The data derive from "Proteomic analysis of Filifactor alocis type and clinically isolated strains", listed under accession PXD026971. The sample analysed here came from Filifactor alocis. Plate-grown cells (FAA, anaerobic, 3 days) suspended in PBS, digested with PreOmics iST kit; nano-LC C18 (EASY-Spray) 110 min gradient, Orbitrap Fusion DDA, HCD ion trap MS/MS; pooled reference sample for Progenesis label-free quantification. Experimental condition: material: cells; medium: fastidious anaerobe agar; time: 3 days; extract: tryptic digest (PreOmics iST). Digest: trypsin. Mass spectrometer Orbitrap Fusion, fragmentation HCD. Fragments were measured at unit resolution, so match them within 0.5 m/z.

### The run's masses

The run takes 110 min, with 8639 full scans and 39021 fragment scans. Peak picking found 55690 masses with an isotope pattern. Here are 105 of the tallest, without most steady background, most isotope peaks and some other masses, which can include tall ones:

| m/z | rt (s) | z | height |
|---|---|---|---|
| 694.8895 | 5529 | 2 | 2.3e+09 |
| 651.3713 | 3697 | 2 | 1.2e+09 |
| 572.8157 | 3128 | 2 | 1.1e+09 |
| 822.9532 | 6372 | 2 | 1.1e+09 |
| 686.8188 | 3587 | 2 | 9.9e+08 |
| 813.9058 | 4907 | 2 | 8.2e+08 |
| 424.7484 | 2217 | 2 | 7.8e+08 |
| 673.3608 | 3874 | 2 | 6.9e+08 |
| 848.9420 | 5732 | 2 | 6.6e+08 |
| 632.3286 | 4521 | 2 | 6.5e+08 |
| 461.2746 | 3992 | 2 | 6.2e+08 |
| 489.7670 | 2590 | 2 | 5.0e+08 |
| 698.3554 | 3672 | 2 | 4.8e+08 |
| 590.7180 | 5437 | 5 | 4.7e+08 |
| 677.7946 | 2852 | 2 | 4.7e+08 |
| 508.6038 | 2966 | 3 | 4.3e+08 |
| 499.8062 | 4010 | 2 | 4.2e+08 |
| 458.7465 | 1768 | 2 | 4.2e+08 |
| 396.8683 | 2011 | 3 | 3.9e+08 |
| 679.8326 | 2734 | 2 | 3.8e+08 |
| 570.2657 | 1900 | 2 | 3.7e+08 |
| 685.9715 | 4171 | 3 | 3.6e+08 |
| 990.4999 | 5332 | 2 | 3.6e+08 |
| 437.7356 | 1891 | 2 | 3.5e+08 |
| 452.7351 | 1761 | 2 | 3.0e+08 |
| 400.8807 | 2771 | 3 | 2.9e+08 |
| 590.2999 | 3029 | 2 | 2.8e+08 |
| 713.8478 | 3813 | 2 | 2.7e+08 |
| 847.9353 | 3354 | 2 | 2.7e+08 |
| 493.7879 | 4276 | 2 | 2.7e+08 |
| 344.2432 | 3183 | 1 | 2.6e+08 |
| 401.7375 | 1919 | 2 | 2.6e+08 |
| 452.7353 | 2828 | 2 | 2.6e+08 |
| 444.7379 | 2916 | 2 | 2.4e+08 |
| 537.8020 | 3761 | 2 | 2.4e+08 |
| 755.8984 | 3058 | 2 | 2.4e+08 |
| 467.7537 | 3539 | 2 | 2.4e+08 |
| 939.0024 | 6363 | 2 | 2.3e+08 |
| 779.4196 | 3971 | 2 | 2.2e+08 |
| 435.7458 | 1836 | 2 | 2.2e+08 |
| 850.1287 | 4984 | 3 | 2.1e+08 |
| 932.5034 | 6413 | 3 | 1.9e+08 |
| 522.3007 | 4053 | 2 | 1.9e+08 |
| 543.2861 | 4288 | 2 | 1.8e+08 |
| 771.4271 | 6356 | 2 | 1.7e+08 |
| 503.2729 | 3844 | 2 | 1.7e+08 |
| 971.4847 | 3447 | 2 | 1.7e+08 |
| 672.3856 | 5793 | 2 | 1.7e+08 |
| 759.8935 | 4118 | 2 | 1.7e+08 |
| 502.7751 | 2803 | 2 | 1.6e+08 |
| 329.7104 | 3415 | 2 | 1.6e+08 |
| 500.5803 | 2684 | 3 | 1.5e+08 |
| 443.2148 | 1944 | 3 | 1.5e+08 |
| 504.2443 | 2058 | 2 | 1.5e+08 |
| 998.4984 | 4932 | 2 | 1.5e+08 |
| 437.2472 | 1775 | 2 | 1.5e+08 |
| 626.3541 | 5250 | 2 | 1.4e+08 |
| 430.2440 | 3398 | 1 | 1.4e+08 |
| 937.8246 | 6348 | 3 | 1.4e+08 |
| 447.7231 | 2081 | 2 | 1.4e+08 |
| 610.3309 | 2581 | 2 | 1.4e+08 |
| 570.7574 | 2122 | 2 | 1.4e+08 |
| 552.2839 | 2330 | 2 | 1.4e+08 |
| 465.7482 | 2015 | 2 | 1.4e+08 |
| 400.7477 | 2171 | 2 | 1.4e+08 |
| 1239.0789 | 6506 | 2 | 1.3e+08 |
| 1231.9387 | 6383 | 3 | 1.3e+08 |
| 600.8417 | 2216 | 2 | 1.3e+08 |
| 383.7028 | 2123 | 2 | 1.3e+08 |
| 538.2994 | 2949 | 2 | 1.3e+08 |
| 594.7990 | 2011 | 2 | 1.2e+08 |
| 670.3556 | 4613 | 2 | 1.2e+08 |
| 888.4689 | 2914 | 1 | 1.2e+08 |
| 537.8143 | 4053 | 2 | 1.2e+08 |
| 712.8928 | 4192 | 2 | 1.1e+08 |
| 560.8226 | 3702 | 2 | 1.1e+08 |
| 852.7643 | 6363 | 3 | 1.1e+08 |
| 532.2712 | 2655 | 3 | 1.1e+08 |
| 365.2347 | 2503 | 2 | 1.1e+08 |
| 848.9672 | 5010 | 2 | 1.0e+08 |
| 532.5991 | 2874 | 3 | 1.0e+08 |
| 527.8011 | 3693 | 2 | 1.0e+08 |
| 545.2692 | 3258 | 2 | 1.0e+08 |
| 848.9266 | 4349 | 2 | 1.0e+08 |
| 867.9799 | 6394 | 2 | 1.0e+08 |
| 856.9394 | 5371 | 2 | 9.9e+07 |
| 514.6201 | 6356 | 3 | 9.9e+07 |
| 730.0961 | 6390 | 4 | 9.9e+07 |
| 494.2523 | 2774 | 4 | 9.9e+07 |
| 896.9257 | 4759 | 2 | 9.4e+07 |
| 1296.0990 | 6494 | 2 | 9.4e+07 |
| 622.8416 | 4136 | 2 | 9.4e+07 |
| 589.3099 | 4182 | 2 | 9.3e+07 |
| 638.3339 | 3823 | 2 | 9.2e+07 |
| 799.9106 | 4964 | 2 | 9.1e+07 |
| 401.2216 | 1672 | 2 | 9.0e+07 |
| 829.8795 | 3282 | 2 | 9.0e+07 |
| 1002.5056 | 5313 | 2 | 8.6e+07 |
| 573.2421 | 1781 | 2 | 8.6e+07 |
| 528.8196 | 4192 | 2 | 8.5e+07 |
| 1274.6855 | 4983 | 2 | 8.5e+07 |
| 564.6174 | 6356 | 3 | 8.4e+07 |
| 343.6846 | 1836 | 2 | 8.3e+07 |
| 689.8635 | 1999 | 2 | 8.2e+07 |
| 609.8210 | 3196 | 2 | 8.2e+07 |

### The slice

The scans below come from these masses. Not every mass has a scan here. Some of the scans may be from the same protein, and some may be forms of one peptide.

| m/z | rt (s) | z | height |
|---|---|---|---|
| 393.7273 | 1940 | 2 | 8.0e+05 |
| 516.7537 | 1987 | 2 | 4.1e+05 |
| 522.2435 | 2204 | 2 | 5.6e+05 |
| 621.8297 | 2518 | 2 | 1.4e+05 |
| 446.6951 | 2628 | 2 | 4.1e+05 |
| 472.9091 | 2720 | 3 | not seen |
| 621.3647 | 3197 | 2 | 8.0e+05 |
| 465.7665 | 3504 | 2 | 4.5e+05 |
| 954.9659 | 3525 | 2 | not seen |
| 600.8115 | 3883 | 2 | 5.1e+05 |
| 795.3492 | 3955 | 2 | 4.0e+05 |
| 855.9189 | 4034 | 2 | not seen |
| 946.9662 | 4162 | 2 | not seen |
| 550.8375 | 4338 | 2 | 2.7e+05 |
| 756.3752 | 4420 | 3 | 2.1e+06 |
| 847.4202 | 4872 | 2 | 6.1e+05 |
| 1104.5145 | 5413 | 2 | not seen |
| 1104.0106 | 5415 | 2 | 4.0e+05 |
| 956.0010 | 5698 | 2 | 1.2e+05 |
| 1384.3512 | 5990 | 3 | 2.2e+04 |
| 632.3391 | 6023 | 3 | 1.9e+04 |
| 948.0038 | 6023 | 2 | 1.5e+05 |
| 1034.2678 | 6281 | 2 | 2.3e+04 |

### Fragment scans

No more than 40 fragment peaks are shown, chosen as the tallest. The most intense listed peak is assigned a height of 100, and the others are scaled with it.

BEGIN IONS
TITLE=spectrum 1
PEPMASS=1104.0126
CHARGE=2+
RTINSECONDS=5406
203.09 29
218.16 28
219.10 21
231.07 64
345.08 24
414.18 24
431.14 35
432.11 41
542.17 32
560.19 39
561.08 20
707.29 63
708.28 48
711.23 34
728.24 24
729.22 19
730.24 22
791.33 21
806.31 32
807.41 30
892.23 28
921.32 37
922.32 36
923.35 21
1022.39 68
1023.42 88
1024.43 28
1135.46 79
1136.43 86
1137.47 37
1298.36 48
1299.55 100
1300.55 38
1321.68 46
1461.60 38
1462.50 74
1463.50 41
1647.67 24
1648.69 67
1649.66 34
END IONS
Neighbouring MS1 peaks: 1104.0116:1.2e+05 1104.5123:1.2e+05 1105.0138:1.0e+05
Best match: TENSQGEYYLTDVFENVAK
ID confidence: secure
From: Bifunctional protein GlmU (glmU, D6GSL9)
Peaks accounted for: 218.16 -> y(2) +AK, 431.14 -> y(4) +NV, 560.19 -> y(5) +E, 707.29 -> y(6) +F, 806.31 -> y(7) +V, 921.32 -> y(8) +D, 1022.39 -> y(9) +T, 1135.46 -> y(10) +L, 1298.36 -> y(11) +Y, 1461.60 -> y(12) +Y, 1647.67 -> y(14) +GE, 231.07 -> b(2) +TE, 345.08 -> b(3) +N, 432.11 -> b(4) +S, 728.24 -> b(7)-18, 892.23 -> b(8)-17, 203.09 -> a(2), 414.18 -> y(4)-17 or b(4)-18, 542.17 -> b(5)-18 or y(5)-18

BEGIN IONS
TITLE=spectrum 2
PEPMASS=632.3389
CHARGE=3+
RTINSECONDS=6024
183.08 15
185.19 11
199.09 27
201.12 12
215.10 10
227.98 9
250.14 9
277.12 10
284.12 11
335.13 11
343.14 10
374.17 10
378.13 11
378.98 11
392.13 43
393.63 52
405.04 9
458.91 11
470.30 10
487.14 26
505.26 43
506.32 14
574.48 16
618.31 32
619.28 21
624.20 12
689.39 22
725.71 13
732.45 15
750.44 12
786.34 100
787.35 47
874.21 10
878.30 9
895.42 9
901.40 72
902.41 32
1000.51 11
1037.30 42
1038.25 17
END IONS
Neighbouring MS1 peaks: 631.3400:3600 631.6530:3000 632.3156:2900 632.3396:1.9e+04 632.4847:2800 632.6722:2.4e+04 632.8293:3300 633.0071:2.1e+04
Best match: EVYLINYVDPAIIGGMK
ID confidence: secure
From: ATP synthase subunit delta (atpH, D6GTQ7)
Peaks accounted for: 335.13 -> y(3) +GMK, 689.39 -> y(7), 786.34 -> y(8) +P, 393.63 -> y(8)^2+, 901.40 -> y(9) +D, 1000.51 -> y(10) +V, 732.45 -> b(6), 895.42 -> b(7) +Y, 878.30 -> b(7)-17, 201.12 -> a(2), 374.17 -> b(3)-18 or y(4)-18, 392.13 -> y(4) or b(3), 487.14 -> b(4)-18 or y(5)-18, 505.26 -> y(5) or b(4), 618.31 -> y(6) or b(5), 787.35 -> y(8) isotope, 902.41 -> y(9) isotope

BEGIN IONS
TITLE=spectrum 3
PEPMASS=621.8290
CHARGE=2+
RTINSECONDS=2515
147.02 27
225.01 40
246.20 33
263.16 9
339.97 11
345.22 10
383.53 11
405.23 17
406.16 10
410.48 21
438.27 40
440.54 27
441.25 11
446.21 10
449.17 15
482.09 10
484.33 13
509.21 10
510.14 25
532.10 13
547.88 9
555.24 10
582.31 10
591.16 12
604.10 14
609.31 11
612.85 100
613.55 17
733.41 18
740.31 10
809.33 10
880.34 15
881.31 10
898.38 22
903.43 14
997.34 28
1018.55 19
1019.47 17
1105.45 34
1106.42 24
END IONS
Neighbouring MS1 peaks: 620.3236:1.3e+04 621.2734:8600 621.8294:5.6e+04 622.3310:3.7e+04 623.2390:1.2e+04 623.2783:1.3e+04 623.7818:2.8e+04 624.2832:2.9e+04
Best match: HSDAVVMSAVVK
ID confidence: secure
From: Bifunctional protein GlmU (glmU, D6GSL9)
Peaks accounted for: 147.02 -> y(1) +K, 246.20 -> y(2) +V, 345.22 -> y(3) +V, 733.41 -> y(7), 903.43 -> y(9) +AV, 1018.55 -> y(10) +D, 1105.45 -> y(11) +S, 225.01 -> b(2) +HS, 339.97 -> b(3) +D, 510.14 -> b(5) +AV, 609.31 -> b(6) +V, 740.31 -> b(7) +M, 898.38 -> b(9) +SA, 997.34 -> b(10) +V, 591.16 -> b(6)-18, 809.33 -> b(8)-18, 880.34 -> b(9)-18, 482.09 -> a(5), 612.85 -> precursor-18^2+, 613.55 -> precursor-17^2+, 881.31 -> b(9)-18 isotope, 1106.42 -> y(11) isotope

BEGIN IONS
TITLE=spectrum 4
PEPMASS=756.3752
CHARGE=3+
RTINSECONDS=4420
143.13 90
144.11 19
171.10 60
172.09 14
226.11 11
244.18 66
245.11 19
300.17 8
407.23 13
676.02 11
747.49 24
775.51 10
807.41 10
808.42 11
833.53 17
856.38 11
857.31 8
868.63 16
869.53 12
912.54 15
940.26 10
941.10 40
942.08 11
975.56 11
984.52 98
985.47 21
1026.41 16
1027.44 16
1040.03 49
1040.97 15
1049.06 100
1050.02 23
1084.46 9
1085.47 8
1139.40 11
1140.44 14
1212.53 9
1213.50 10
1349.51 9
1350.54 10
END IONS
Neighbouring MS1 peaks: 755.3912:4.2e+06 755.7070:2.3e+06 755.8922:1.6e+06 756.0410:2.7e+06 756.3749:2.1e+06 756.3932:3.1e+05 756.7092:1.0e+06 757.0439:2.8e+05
Best match: unknown

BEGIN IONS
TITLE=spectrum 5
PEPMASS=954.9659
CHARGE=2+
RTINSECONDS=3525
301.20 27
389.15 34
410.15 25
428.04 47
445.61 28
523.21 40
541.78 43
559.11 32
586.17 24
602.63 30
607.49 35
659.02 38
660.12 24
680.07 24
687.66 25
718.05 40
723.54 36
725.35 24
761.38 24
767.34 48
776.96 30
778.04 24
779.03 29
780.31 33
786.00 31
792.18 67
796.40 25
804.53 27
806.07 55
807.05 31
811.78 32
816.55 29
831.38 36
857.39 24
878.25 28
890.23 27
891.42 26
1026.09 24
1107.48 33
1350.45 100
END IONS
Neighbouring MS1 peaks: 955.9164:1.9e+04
Best match: ENTTIENSTIM[+15.9949]NGVEIK
ID confidence: probable
From: Bifunctional protein GlmU (glmU, D6GSL9)
Peaks accounted for: 389.15 -> y(3) +EIK, 659.02 -> y(6) +NGV, 806.07 -> y(7) +M[+15.9949], 1107.48 -> y(10) +STI, 1350.45 -> y(12) +EN, 890.23 -> y(16)^2+, 559.11 -> b(5), 428.04 -> b(4)-18, 807.05 -> y(7) isotope

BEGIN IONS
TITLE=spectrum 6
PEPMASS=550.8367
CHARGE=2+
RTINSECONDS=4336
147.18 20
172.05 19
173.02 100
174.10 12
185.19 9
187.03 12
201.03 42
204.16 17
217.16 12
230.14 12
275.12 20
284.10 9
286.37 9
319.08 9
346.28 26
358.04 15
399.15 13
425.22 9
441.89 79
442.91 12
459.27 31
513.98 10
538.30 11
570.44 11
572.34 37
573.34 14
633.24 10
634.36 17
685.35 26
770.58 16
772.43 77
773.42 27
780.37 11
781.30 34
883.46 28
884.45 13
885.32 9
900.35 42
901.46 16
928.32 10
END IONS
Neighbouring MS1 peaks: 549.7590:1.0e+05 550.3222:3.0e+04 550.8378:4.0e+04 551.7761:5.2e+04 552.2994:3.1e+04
Best match: SLQSIILAAGK
ID confidence: secure
From: Bifunctional protein GlmU (glmU, D6GSL9)
Peaks accounted for: 147.18 -> y(1) +K, 204.16 -> y(2) +G, 275.12 -> y(3) +A, 346.28 -> y(4) +A, 459.27 -> y(5) +L, 230.14 -> y(5)^2+, 572.34 -> y(6) +I, 685.35 -> y(7) +I, 772.43 -> y(8) +S, 900.35 -> y(9) +Q, 201.03 -> b(2) +SL, 187.03 -> y(2)-17, 883.46 -> y(9)-17, 441.89 -> y(9)-18^2+, 399.15 -> b(4)-17, 173.02 -> a(2), 573.34 -> y(6) isotope, 773.42 -> y(8) isotope, 884.45 -> y(9)-17 isotope, 901.46 -> y(9) isotope

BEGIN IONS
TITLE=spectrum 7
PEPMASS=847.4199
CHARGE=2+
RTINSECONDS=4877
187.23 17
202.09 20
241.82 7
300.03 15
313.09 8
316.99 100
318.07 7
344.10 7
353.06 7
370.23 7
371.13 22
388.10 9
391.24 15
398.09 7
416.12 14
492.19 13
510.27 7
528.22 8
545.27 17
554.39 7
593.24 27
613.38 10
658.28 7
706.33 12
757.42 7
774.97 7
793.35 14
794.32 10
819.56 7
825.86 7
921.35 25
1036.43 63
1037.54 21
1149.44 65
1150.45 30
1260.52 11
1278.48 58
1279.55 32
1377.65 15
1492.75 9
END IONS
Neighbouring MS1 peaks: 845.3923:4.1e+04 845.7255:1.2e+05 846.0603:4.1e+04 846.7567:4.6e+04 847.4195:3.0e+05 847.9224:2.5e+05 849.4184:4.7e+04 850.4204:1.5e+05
Best match: SNDVELDQSITTMLK
ID confidence: secure
From: ATP synthase subunit delta (atpH, D6GTQ7)
Peaks accounted for: 391.24 -> y(3) +MLK, 492.19 -> y(4) +T, 593.24 -> y(5) +T, 706.33 -> y(6) +I, 793.35 -> y(7) +S, 921.35 -> y(8) +Q, 1036.43 -> y(9) +D, 1149.44 -> y(10) +L, 1278.48 -> y(11) +E, 1377.65 -> y(12) +V, 1492.75 -> y(13) +D, 202.09 -> b(2) +SN, 316.99 -> b(3) +D, 416.12 -> b(4) +V, 545.27 -> b(5) +E, 658.28 -> b(6) +L, 1260.52 -> y(11)-18, 300.03 -> b(3)-17, 398.09 -> b(4)-18, 528.22 -> b(5)-17, 388.10 -> a(4), 1037.54 -> y(9) isotope, 1150.45 -> y(10) isotope, 1279.55 -> y(11) isotope

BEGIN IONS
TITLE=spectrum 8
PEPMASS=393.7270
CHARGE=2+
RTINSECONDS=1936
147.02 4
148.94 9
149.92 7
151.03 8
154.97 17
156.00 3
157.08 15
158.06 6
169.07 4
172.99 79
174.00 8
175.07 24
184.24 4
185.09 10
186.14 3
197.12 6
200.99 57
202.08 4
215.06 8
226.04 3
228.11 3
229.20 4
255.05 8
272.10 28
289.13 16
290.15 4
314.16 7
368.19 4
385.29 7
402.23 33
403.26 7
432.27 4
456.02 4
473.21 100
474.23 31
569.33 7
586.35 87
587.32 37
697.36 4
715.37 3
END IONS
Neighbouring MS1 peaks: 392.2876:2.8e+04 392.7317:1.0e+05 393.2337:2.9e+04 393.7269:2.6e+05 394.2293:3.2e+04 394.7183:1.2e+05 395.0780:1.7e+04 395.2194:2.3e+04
Best match: AEIAINR
ID confidence: secure
From: ATP synthase subunit delta (atpH, D6GTQ7)
Peaks accounted for: 175.07 -> y(1) +R, 289.13 -> y(2) +N, 402.23 -> y(3) +I, 473.21 -> y(4) +A, 586.35 -> y(5) +I, 715.37 -> y(6) +E, 200.99 -> b(2) +AE, 314.16 -> b(3) +I, 157.08 -> y(1)-18, 272.10 -> y(2)-17, 569.33 -> y(5)-17, 697.36 -> y(6)-18, 172.99 -> a(2), 403.26 -> y(3) isotope, 474.23 -> y(4) isotope, 587.32 -> y(5) isotope

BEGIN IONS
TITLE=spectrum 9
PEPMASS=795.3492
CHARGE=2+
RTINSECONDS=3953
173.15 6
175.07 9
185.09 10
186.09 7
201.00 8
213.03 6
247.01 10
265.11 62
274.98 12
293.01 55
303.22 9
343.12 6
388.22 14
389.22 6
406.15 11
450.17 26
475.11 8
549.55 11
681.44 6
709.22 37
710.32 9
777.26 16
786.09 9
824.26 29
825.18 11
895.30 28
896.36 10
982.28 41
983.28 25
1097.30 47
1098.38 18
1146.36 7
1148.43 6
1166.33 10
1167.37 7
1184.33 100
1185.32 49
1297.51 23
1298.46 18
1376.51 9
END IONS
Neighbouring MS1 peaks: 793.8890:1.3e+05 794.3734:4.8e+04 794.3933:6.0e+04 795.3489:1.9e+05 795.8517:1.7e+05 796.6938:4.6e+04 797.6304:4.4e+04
Best match: EYLSDSADC[+57.0215]VFQR
ID confidence: secure
From: Bifunctional protein GlmU (glmU, D6GSL9)
Peaks accounted for: 175.07 -> y(1) +R, 303.22 -> y(2) +Q, 450.17 -> y(3) +F, 709.22 -> y(5) +C[+57.0215]V, 824.26 -> y(6) +D, 895.30 -> y(7) +A, 982.28 -> y(8) +S, 1097.30 -> y(9) +D, 549.55 -> y(9)^2+, 1184.33 -> y(10) +S, 1297.51 -> y(11) +L, 293.01 -> b(2) +EY, 406.15 -> b(3) +L, 1166.33 -> y(10)-18, 274.98 -> b(2)-18, 388.22 -> b(3)-18, 475.11 -> b(4)-18, 265.11 -> a(2), 786.09 -> precursor-18^2+, 710.32 -> y(5) isotope, 825.18 -> y(6) isotope, 896.36 -> y(7) isotope, 983.28 -> y(8) isotope, 1098.38 -> y(9) isotope, 1185.32 -> y(10) isotope, 1298.46 -> y(11) isotope

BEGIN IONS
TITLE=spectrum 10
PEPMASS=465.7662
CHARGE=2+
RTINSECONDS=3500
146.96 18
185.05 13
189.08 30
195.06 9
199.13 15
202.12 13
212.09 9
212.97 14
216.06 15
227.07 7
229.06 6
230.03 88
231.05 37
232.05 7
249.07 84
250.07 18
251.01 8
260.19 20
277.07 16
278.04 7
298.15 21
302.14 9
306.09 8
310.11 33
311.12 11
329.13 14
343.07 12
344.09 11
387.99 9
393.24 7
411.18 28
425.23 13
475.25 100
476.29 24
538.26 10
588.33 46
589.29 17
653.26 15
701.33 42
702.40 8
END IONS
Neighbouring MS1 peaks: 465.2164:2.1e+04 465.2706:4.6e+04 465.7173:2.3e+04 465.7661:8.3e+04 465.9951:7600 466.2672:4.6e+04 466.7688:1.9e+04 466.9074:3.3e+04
Best match: DNLISQLK
ID confidence: secure
From: ATP synthase subunit delta (atpH, D6GTQ7)
Peaks accounted for: 146.96 -> y(1) +K, 260.19 -> y(2) +L, 475.25 -> y(4) +SQ, 588.33 -> y(5) +I, 701.33 -> y(6) +L, 230.03 -> b(2) +DN, 343.07 -> b(3) +L, 229.06 -> y(4)-18^2+, 212.09 -> b(2)-18, 212.97 -> b(2)-17, 653.26 -> b(6)-18, 202.12 -> a(2), 476.29 -> y(4) isotope, 589.29 -> y(5) isotope, 702.40 -> y(6) isotope

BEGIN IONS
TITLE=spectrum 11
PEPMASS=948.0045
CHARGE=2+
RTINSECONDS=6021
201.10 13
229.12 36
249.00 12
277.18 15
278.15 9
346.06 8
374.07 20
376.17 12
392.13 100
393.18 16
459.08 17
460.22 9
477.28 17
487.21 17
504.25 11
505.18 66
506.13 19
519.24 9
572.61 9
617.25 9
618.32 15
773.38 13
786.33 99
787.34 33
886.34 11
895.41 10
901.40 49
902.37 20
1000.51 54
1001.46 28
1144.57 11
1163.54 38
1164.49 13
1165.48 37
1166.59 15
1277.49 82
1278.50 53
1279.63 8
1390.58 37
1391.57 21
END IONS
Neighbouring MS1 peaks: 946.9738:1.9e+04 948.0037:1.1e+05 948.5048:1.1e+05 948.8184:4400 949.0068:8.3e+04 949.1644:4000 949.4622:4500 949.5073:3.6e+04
Same neutral mass as scan 2, at another charge and at about the same time. Recurring here: scan 2's b(7), y(8), y(9) and y(10).
Best match: EVYLINYVDPAIIGGMK
ID confidence: secure
From: ATP synthase subunit delta (atpH, D6GTQ7)
Peaks accounted for: 786.33 -> y(8), 901.40 -> y(9) +D, 1000.51 -> y(10) +V, 1163.54 -> y(11) +Y, 1277.49 -> y(12) +N, 1390.58 -> y(13) +I, 229.12 -> b(2) +EV, 895.41 -> b(7), 201.10 -> a(2), 477.28 -> a(4), 374.07 -> b(3)-18 or y(4)-18, 392.13 -> y(4) or b(3), 487.21 -> b(4)-18 or y(5)-18, 505.18 -> y(5) or b(4), 618.32 -> y(6) or b(5), 787.34 -> y(8) isotope, 902.37 -> y(9) isotope, 1001.46 -> y(10) isotope, 1164.49 -> y(11) isotope, 1278.50 -> y(12) isotope, 1391.57 -> y(13) isotope

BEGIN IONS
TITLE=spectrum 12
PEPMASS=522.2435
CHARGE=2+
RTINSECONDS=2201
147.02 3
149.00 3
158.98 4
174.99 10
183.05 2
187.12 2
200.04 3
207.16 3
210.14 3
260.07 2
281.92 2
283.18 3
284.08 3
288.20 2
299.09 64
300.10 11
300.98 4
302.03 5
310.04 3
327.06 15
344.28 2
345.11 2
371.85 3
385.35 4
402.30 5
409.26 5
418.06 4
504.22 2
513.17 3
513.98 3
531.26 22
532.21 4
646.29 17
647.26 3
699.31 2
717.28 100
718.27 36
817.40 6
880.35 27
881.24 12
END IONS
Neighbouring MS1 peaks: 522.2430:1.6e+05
Best match: YYADENIR
ID confidence: secure
From: ATP synthase subunit delta (atpH, D6GTQ7)
Peaks accounted for: 174.99 -> y(1) +R, 288.20 -> y(2) +I, 402.30 -> y(3) +N, 531.26 -> y(4) +E, 646.29 -> y(5) +D, 717.28 -> y(6) +A, 880.35 -> y(7) +Y, 327.06 -> b(2) +YY, 699.31 -> y(6)-18, 299.09 -> a(2), 532.21 -> y(4) isotope, 647.26 -> y(5) isotope, 718.27 -> y(6) isotope, 881.24 -> y(7) isotope

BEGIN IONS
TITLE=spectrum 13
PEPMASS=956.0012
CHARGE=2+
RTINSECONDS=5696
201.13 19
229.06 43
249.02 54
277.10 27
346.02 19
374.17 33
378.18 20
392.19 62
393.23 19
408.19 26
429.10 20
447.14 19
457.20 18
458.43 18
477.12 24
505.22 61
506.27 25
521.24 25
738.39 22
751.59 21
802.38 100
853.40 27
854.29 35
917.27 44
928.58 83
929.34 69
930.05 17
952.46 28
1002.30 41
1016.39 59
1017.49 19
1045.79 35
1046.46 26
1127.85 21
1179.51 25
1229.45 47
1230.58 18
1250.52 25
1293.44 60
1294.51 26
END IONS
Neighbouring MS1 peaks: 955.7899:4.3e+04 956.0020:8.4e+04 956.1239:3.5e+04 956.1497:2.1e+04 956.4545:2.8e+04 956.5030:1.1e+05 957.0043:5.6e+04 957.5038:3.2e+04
Relative to scan 2, the neutral mass is about 15.99 Da heavier. Moved by the same mass: scan 2's y(8) to 802.38, y(9) to 917.27, y(10) to 1016.39.
Best match: EVYLINYVDPAIIGGM[+15.9949]K
ID confidence: secure
From: ATP synthase subunit delta (atpH, D6GTQ7)
Peaks accounted for: 408.19 -> y(4), 521.24 -> y(5) +I, 802.38 -> y(8) +PAI, 917.27 -> y(9) +D, 1016.39 -> y(10) +V, 1179.51 -> y(11) +Y, 1293.44 -> y(12) +N, 229.06 -> b(2) +EV, 392.19 -> b(3) +Y, 505.22 -> b(4) +L, 277.10 -> y(2)-17, 751.59 -> y(14)-18^2+, 374.17 -> b(3)-18, 201.13 -> a(2), 477.12 -> a(4), 393.23 -> b(3) isotope, 506.27 -> b(4) isotope, 1017.49 -> y(10) isotope, 1294.51 -> y(12) isotope

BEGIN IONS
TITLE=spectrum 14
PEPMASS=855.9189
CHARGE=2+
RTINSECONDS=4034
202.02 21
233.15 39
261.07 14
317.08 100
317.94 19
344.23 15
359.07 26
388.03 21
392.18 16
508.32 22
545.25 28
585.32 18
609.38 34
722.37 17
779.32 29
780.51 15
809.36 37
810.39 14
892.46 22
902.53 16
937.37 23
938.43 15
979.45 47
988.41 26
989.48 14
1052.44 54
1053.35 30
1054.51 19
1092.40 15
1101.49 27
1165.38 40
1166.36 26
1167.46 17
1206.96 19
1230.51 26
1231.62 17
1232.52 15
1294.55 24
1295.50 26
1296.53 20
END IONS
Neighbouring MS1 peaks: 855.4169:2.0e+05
Best match: SNDVELDQSITTM[+15.9949]LK at M+1
ID confidence: secure
From: ATP synthase subunit delta (atpH, D6GTQ7)
Peaks accounted for: 508.32 -> y(4), 609.38 -> y(5) +T, 722.37 -> y(6) +I, 809.36 -> y(7) +S, 937.37 -> y(8) +Q, 1052.44 -> y(9) +D, 1165.38 -> y(10) +L, 1294.55 -> y(11) +E, 202.02 -> b(2) +SN, 317.08 -> b(3) +D, 545.25 -> b(5) +VE, 988.41 -> b(9), 1101.49 -> b(10) +I, 388.03 -> a(4), 810.39 -> y(7) isotope, 938.43 -> y(8) isotope, 989.48 -> b(9) isotope, 1053.35 -> y(9) isotope, 1166.36 -> y(10) isotope

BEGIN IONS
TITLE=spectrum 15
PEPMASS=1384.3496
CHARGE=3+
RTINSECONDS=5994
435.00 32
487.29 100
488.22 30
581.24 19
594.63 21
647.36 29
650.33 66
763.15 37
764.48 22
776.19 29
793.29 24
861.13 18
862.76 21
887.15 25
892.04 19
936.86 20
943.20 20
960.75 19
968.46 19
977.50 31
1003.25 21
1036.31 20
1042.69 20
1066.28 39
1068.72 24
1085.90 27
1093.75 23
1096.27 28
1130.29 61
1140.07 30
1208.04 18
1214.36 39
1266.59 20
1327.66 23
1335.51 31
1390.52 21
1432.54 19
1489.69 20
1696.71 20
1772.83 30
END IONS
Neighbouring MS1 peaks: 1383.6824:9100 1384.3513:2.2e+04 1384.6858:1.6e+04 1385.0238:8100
Best match: INHSLM[+15.9949]DN[+0.9840]GVTILDEDTTYIDPSVVIGQDTIIYPNTR at M+1
ID confidence: outside chance
Other candidates: INHSLM[+15.9949]DNGVTILDEDTTYIDPSVVIGQDTIIYPNTR at M+2 (outside chance); IN[+0.9840]HSLM[+15.9949]DNGVTILDEDTTYIDPSVVIGQDTIIYPNTR at M+1 (outside chance)
The extra dalton could be deamidation or an isotope peak.
From: Bifunctional protein GlmU (glmU, D6GSL9), if the peptide is right
Peaks accounted for (best match): 487.29 -> y(4), 650.33 -> y(5) +Y, 763.15 -> y(6) +I, 977.50 -> y(8) +TI, 1390.52 -> y(12), 1489.69 -> y(13) +V, 1772.83 -> y(16) +PSV, 887.15 -> y(16)^2+, 943.20 -> b(17)^2+, 488.22 -> y(4) isotope

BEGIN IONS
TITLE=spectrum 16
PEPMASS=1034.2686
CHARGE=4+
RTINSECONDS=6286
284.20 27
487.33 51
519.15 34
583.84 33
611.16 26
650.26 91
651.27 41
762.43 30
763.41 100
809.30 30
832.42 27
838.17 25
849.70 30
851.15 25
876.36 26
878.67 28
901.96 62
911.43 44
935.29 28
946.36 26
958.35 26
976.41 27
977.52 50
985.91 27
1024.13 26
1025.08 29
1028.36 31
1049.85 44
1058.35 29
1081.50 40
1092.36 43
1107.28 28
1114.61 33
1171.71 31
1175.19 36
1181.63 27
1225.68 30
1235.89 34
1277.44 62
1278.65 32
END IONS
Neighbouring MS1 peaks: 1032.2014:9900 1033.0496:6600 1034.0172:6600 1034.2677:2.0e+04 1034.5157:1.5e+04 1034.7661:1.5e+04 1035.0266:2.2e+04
Best match: INHSLMDNGVTILDEDTTYIDPSVVIGQDTIIYPNTR at M+1
ID confidence: favoured
Other candidates: INHSLMDN[+0.9840]GVTILDEDTTYIDPSVVIGQDTIIYPNTR (outside chance)
The extra dalton could be deamidation or an isotope peak.
From: Bifunctional protein GlmU (glmU, D6GSL9)
Peaks accounted for (best match): 487.33 -> y(4), 650.26 -> y(5) +Y, 763.41 -> y(6) +I, 876.36 -> y(7) +I, 977.52 -> y(8) +T, 1092.36 -> y(9) +D, 1277.44 -> y(11) +GQ, 1081.50 -> b(10), 762.43 -> b(14)^2+, 985.91 -> b(18)^2+, 976.41 -> b(18)-18^2+, 1114.61 -> b(20)-18^2+, 651.27 -> y(5) isotope

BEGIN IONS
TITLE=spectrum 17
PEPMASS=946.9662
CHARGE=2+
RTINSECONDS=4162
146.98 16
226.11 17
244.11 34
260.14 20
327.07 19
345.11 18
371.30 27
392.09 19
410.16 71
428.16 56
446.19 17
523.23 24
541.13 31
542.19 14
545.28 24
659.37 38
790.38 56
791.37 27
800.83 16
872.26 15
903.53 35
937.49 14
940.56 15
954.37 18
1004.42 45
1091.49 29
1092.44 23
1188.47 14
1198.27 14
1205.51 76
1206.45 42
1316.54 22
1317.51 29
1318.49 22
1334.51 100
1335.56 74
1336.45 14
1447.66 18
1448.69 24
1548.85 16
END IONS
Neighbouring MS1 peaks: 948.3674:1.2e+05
Against scan 5, this peptide measures about 16.00 Da lighter. The peaks in common include scan 5's y(6). Moved by the same mass: scan 5's y(7) to 790.38, y(10) to 1091.49, y(12) to 1334.51.
Best match: ENTTIENSTIMNGVEIK
ID confidence: secure
From: Bifunctional protein GlmU (glmU, D6GSL9)
Peaks accounted for: 146.98 -> y(1) +K, 260.14 -> y(2) +I, 545.28 -> y(5) +GVE, 659.37 -> y(6) +N, 790.38 -> y(7) +M, 903.53 -> y(8) +I, 1004.42 -> y(9) +T, 1091.49 -> y(10) +S, 1205.51 -> y(11) +N, 1334.51 -> y(12) +E, 1447.66 -> y(13) +I, 1548.85 -> y(14) +T, 244.11 -> b(2) +EN, 345.11 -> b(3) +T, 446.19 -> b(4) +T, 371.30 -> y(3)-18, 1188.47 -> y(11)-17, 1316.54 -> y(12)-18, 1317.51 -> y(12)-17, 226.11 -> b(2)-18, 327.07 -> b(3)-18, 428.16 -> b(4)-18, 541.13 -> b(5)-18, 872.26 -> b(8)-17, 791.37 -> y(7) isotope, 1092.44 -> y(10) isotope, 1206.45 -> y(11) isotope, 1318.49 -> y(12)-17 isotope, 1335.56 -> y(12) isotope

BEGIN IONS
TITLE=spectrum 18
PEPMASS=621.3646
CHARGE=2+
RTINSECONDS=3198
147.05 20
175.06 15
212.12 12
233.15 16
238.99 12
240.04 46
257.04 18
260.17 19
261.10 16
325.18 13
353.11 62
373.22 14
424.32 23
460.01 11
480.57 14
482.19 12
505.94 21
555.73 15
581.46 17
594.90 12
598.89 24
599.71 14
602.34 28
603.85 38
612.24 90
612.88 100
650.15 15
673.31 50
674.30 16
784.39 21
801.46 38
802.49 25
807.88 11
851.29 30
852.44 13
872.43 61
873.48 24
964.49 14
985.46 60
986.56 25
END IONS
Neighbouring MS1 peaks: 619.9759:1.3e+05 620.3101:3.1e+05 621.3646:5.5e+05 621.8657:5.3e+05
Best match: QQLAQATQILK
ID confidence: secure
From: Bifunctional protein GlmU (glmU, D6GSL9)
Peaks accounted for: 147.05 -> y(1) +K, 260.17 -> y(2) +L, 373.22 -> y(3) +I, 602.34 -> y(5) +TQ, 673.31 -> y(6) +A, 801.46 -> y(7) +Q, 872.43 -> y(8) +A, 985.46 -> y(9) +L, 257.04 -> b(2) +QQ, 784.39 -> y(7)-17, 238.99 -> b(2)-18, 240.04 -> b(2)-17, 353.11 -> b(3)-17, 851.29 -> b(8)-18, 964.49 -> b(9)-18, 612.24 -> precursor-18^2+, 674.30 -> y(6) isotope, 802.49 -> y(7) isotope, 852.44 -> b(8)-18 isotope, 873.48 -> y(8) isotope, 986.56 -> y(9) isotope

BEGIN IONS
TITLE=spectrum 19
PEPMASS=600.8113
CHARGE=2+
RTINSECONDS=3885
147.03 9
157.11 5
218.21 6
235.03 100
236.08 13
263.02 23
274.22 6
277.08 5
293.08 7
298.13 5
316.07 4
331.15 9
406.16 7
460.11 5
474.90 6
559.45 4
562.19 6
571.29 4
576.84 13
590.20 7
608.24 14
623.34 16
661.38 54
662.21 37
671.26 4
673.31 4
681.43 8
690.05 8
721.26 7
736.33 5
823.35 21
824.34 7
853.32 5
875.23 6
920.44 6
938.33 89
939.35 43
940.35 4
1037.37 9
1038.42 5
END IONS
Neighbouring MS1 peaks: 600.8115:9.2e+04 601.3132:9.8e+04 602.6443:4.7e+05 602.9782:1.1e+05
Best match: YVDSLYEIAK
ID confidence: secure
From: ATP synthase subunit delta (atpH, D6GTQ7)
Peaks accounted for: 147.03 -> y(1) +K, 218.21 -> y(2) +A, 331.15 -> y(3) +I, 460.11 -> y(4) +E, 623.34 -> y(5) +Y, 736.33 -> y(6) +L, 823.35 -> y(7) +S, 938.33 -> y(8) +D, 1037.37 -> y(9) +V, 263.02 -> b(2) +YV, 920.44 -> y(8)-18, 235.03 -> a(2), 824.34 -> y(7) isotope, 939.35 -> y(8) isotope, 1038.42 -> y(9) isotope

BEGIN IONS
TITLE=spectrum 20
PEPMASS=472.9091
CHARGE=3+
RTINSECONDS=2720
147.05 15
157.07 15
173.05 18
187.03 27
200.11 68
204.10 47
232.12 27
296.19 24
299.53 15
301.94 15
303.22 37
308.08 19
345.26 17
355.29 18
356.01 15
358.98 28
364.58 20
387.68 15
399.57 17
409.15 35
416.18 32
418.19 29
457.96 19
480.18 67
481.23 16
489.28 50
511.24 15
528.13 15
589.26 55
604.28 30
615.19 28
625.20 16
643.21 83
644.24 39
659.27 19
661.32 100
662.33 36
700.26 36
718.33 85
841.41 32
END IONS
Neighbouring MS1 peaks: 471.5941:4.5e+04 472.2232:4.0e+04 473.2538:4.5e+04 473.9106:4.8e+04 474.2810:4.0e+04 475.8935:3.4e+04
Best match: ASHLAYIGDADVGK
ID confidence: secure
From: Bifunctional protein GlmU (glmU, D6GSL9)
Peaks accounted for: 147.05 -> y(1) +K, 204.10 -> y(2) +G, 303.22 -> y(3) +V, 418.19 -> y(4) +D, 489.28 -> y(5) +A, 604.28 -> y(6) +D, 661.32 -> y(7) +G, 387.68 -> y(8)^2+ +I, 296.19 -> b(3) +ASH, 409.15 -> b(4) +L, 480.18 -> b(5) +A, 643.21 -> b(6) +Y, 187.03 -> y(2)-17, 625.20 -> b(6)-18, 481.23 -> b(5) isotope, 644.24 -> b(6) isotope, 662.33 -> y(7) isotope

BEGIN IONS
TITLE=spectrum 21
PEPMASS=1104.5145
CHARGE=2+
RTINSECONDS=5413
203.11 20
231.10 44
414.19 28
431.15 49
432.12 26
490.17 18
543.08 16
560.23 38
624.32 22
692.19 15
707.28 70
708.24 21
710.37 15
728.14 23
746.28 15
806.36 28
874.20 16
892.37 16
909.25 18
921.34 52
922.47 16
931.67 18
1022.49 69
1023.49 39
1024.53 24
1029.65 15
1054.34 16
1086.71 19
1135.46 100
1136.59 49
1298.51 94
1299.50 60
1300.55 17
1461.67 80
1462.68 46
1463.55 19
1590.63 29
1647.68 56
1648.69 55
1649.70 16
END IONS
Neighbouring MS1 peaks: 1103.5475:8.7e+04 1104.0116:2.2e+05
Best match: TENSQGEYYLTDVFENVAK at M+1
ID confidence: secure
From: Bifunctional protein GlmU (glmU, D6GSL9)
Peaks accounted for: 431.15 -> y(4), 560.23 -> y(5) +E, 707.28 -> y(6) +F, 806.36 -> y(7) +V, 921.34 -> y(8) +D, 1022.49 -> y(9) +T, 1135.46 -> y(10) +L, 1298.51 -> y(11) +Y, 1461.67 -> y(12) +Y, 1590.63 -> y(13) +E, 1647.68 -> y(14) +G, 231.10 -> b(2) +TE, 432.12 -> b(4) +NS, 746.28 -> b(7) +QGE, 909.25 -> b(8) +Y, 543.08 -> b(5)-17, 728.14 -> b(7)-18, 892.37 -> b(8)-17, 1054.34 -> b(9)-18, 203.11 -> a(2), 414.19 -> y(4)-17 or b(4)-18, 708.24 -> y(6) isotope, 922.47 -> y(8) isotope, 1023.49 -> y(9) isotope, 1136.59 -> y(10) isotope, 1299.50 -> y(11) isotope, 1462.68 -> y(12) isotope, 1648.69 -> y(14) isotope

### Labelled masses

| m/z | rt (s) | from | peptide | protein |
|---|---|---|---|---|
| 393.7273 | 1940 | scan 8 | AEIAINR | atpH |
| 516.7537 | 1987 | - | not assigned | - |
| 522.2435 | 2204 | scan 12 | YYADENIR | atpH |
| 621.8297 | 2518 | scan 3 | HSDAVVMSAVVK | glmU |
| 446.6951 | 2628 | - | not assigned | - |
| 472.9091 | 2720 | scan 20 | ASHLAYIGDADVGK | glmU |
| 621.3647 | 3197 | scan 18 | QQLAQATQILK | glmU |
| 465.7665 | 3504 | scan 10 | DNLISQLK | atpH |
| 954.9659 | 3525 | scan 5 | ENTTIENSTIM[+15.9949]NGVEIK | glmU |
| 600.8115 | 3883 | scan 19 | YVDSLYEIAK | atpH |
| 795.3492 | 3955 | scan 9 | EYLSDSADC[+57.0215]VFQR | glmU |
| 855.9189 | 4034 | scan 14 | SNDVELDQSITTM[+15.9949]LK at M+1 | atpH |
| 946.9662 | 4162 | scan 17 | ENTTIENSTIMNGVEIK | glmU |
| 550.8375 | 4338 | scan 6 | SLQSIILAAGK | glmU |
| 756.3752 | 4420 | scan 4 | not assigned | - |
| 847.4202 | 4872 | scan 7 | SNDVELDQSITTMLK | atpH |
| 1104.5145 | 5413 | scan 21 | TENSQGEYYLTDVFENVAK at M+1 | glmU |
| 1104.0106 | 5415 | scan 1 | TENSQGEYYLTDVFENVAK | glmU |
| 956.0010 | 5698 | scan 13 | EVYLINYVDPAIIGGM[+15.9949]K | atpH |
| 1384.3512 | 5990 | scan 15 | INHSLM[+15.9949]DN[+0.9840]GVTILDEDTTYIDPSVVIGQDTIIYPNTR at M+1 (only a guess) | glmU, if the peptide is right |
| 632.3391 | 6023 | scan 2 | EVYLINYVDPAIIGGMK | atpH |
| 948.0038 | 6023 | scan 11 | EVYLINYVDPAIIGGMK | atpH |
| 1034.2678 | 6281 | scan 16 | INHSLMDNGVTILDEDTTYIDPSVVIGQDTIIYPNTR at M+1 (uncertain) | glmU |

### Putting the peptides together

- Scans 1, 3, 5, 6, 9, 16, 17, 18, 20 and 21: 8 peptides of Bifunctional protein GlmU (glmU, D6GSL9). These scans cover residues 2-12, 61-73, 119-130, 185-203, 224-234, 237-273, 288-304 and 354-367 of its 452 residues. Scan 15 may belong here too.
- Scans 2, 7, 8, 10, 11, 12, 13, 14 and 19: 6 peptides of ATP synthase subunit delta (atpH, D6GTQ7). These scans cover residues 2-18, 100-107, 123-130, 137-153 and 156-170 of its 181 residues.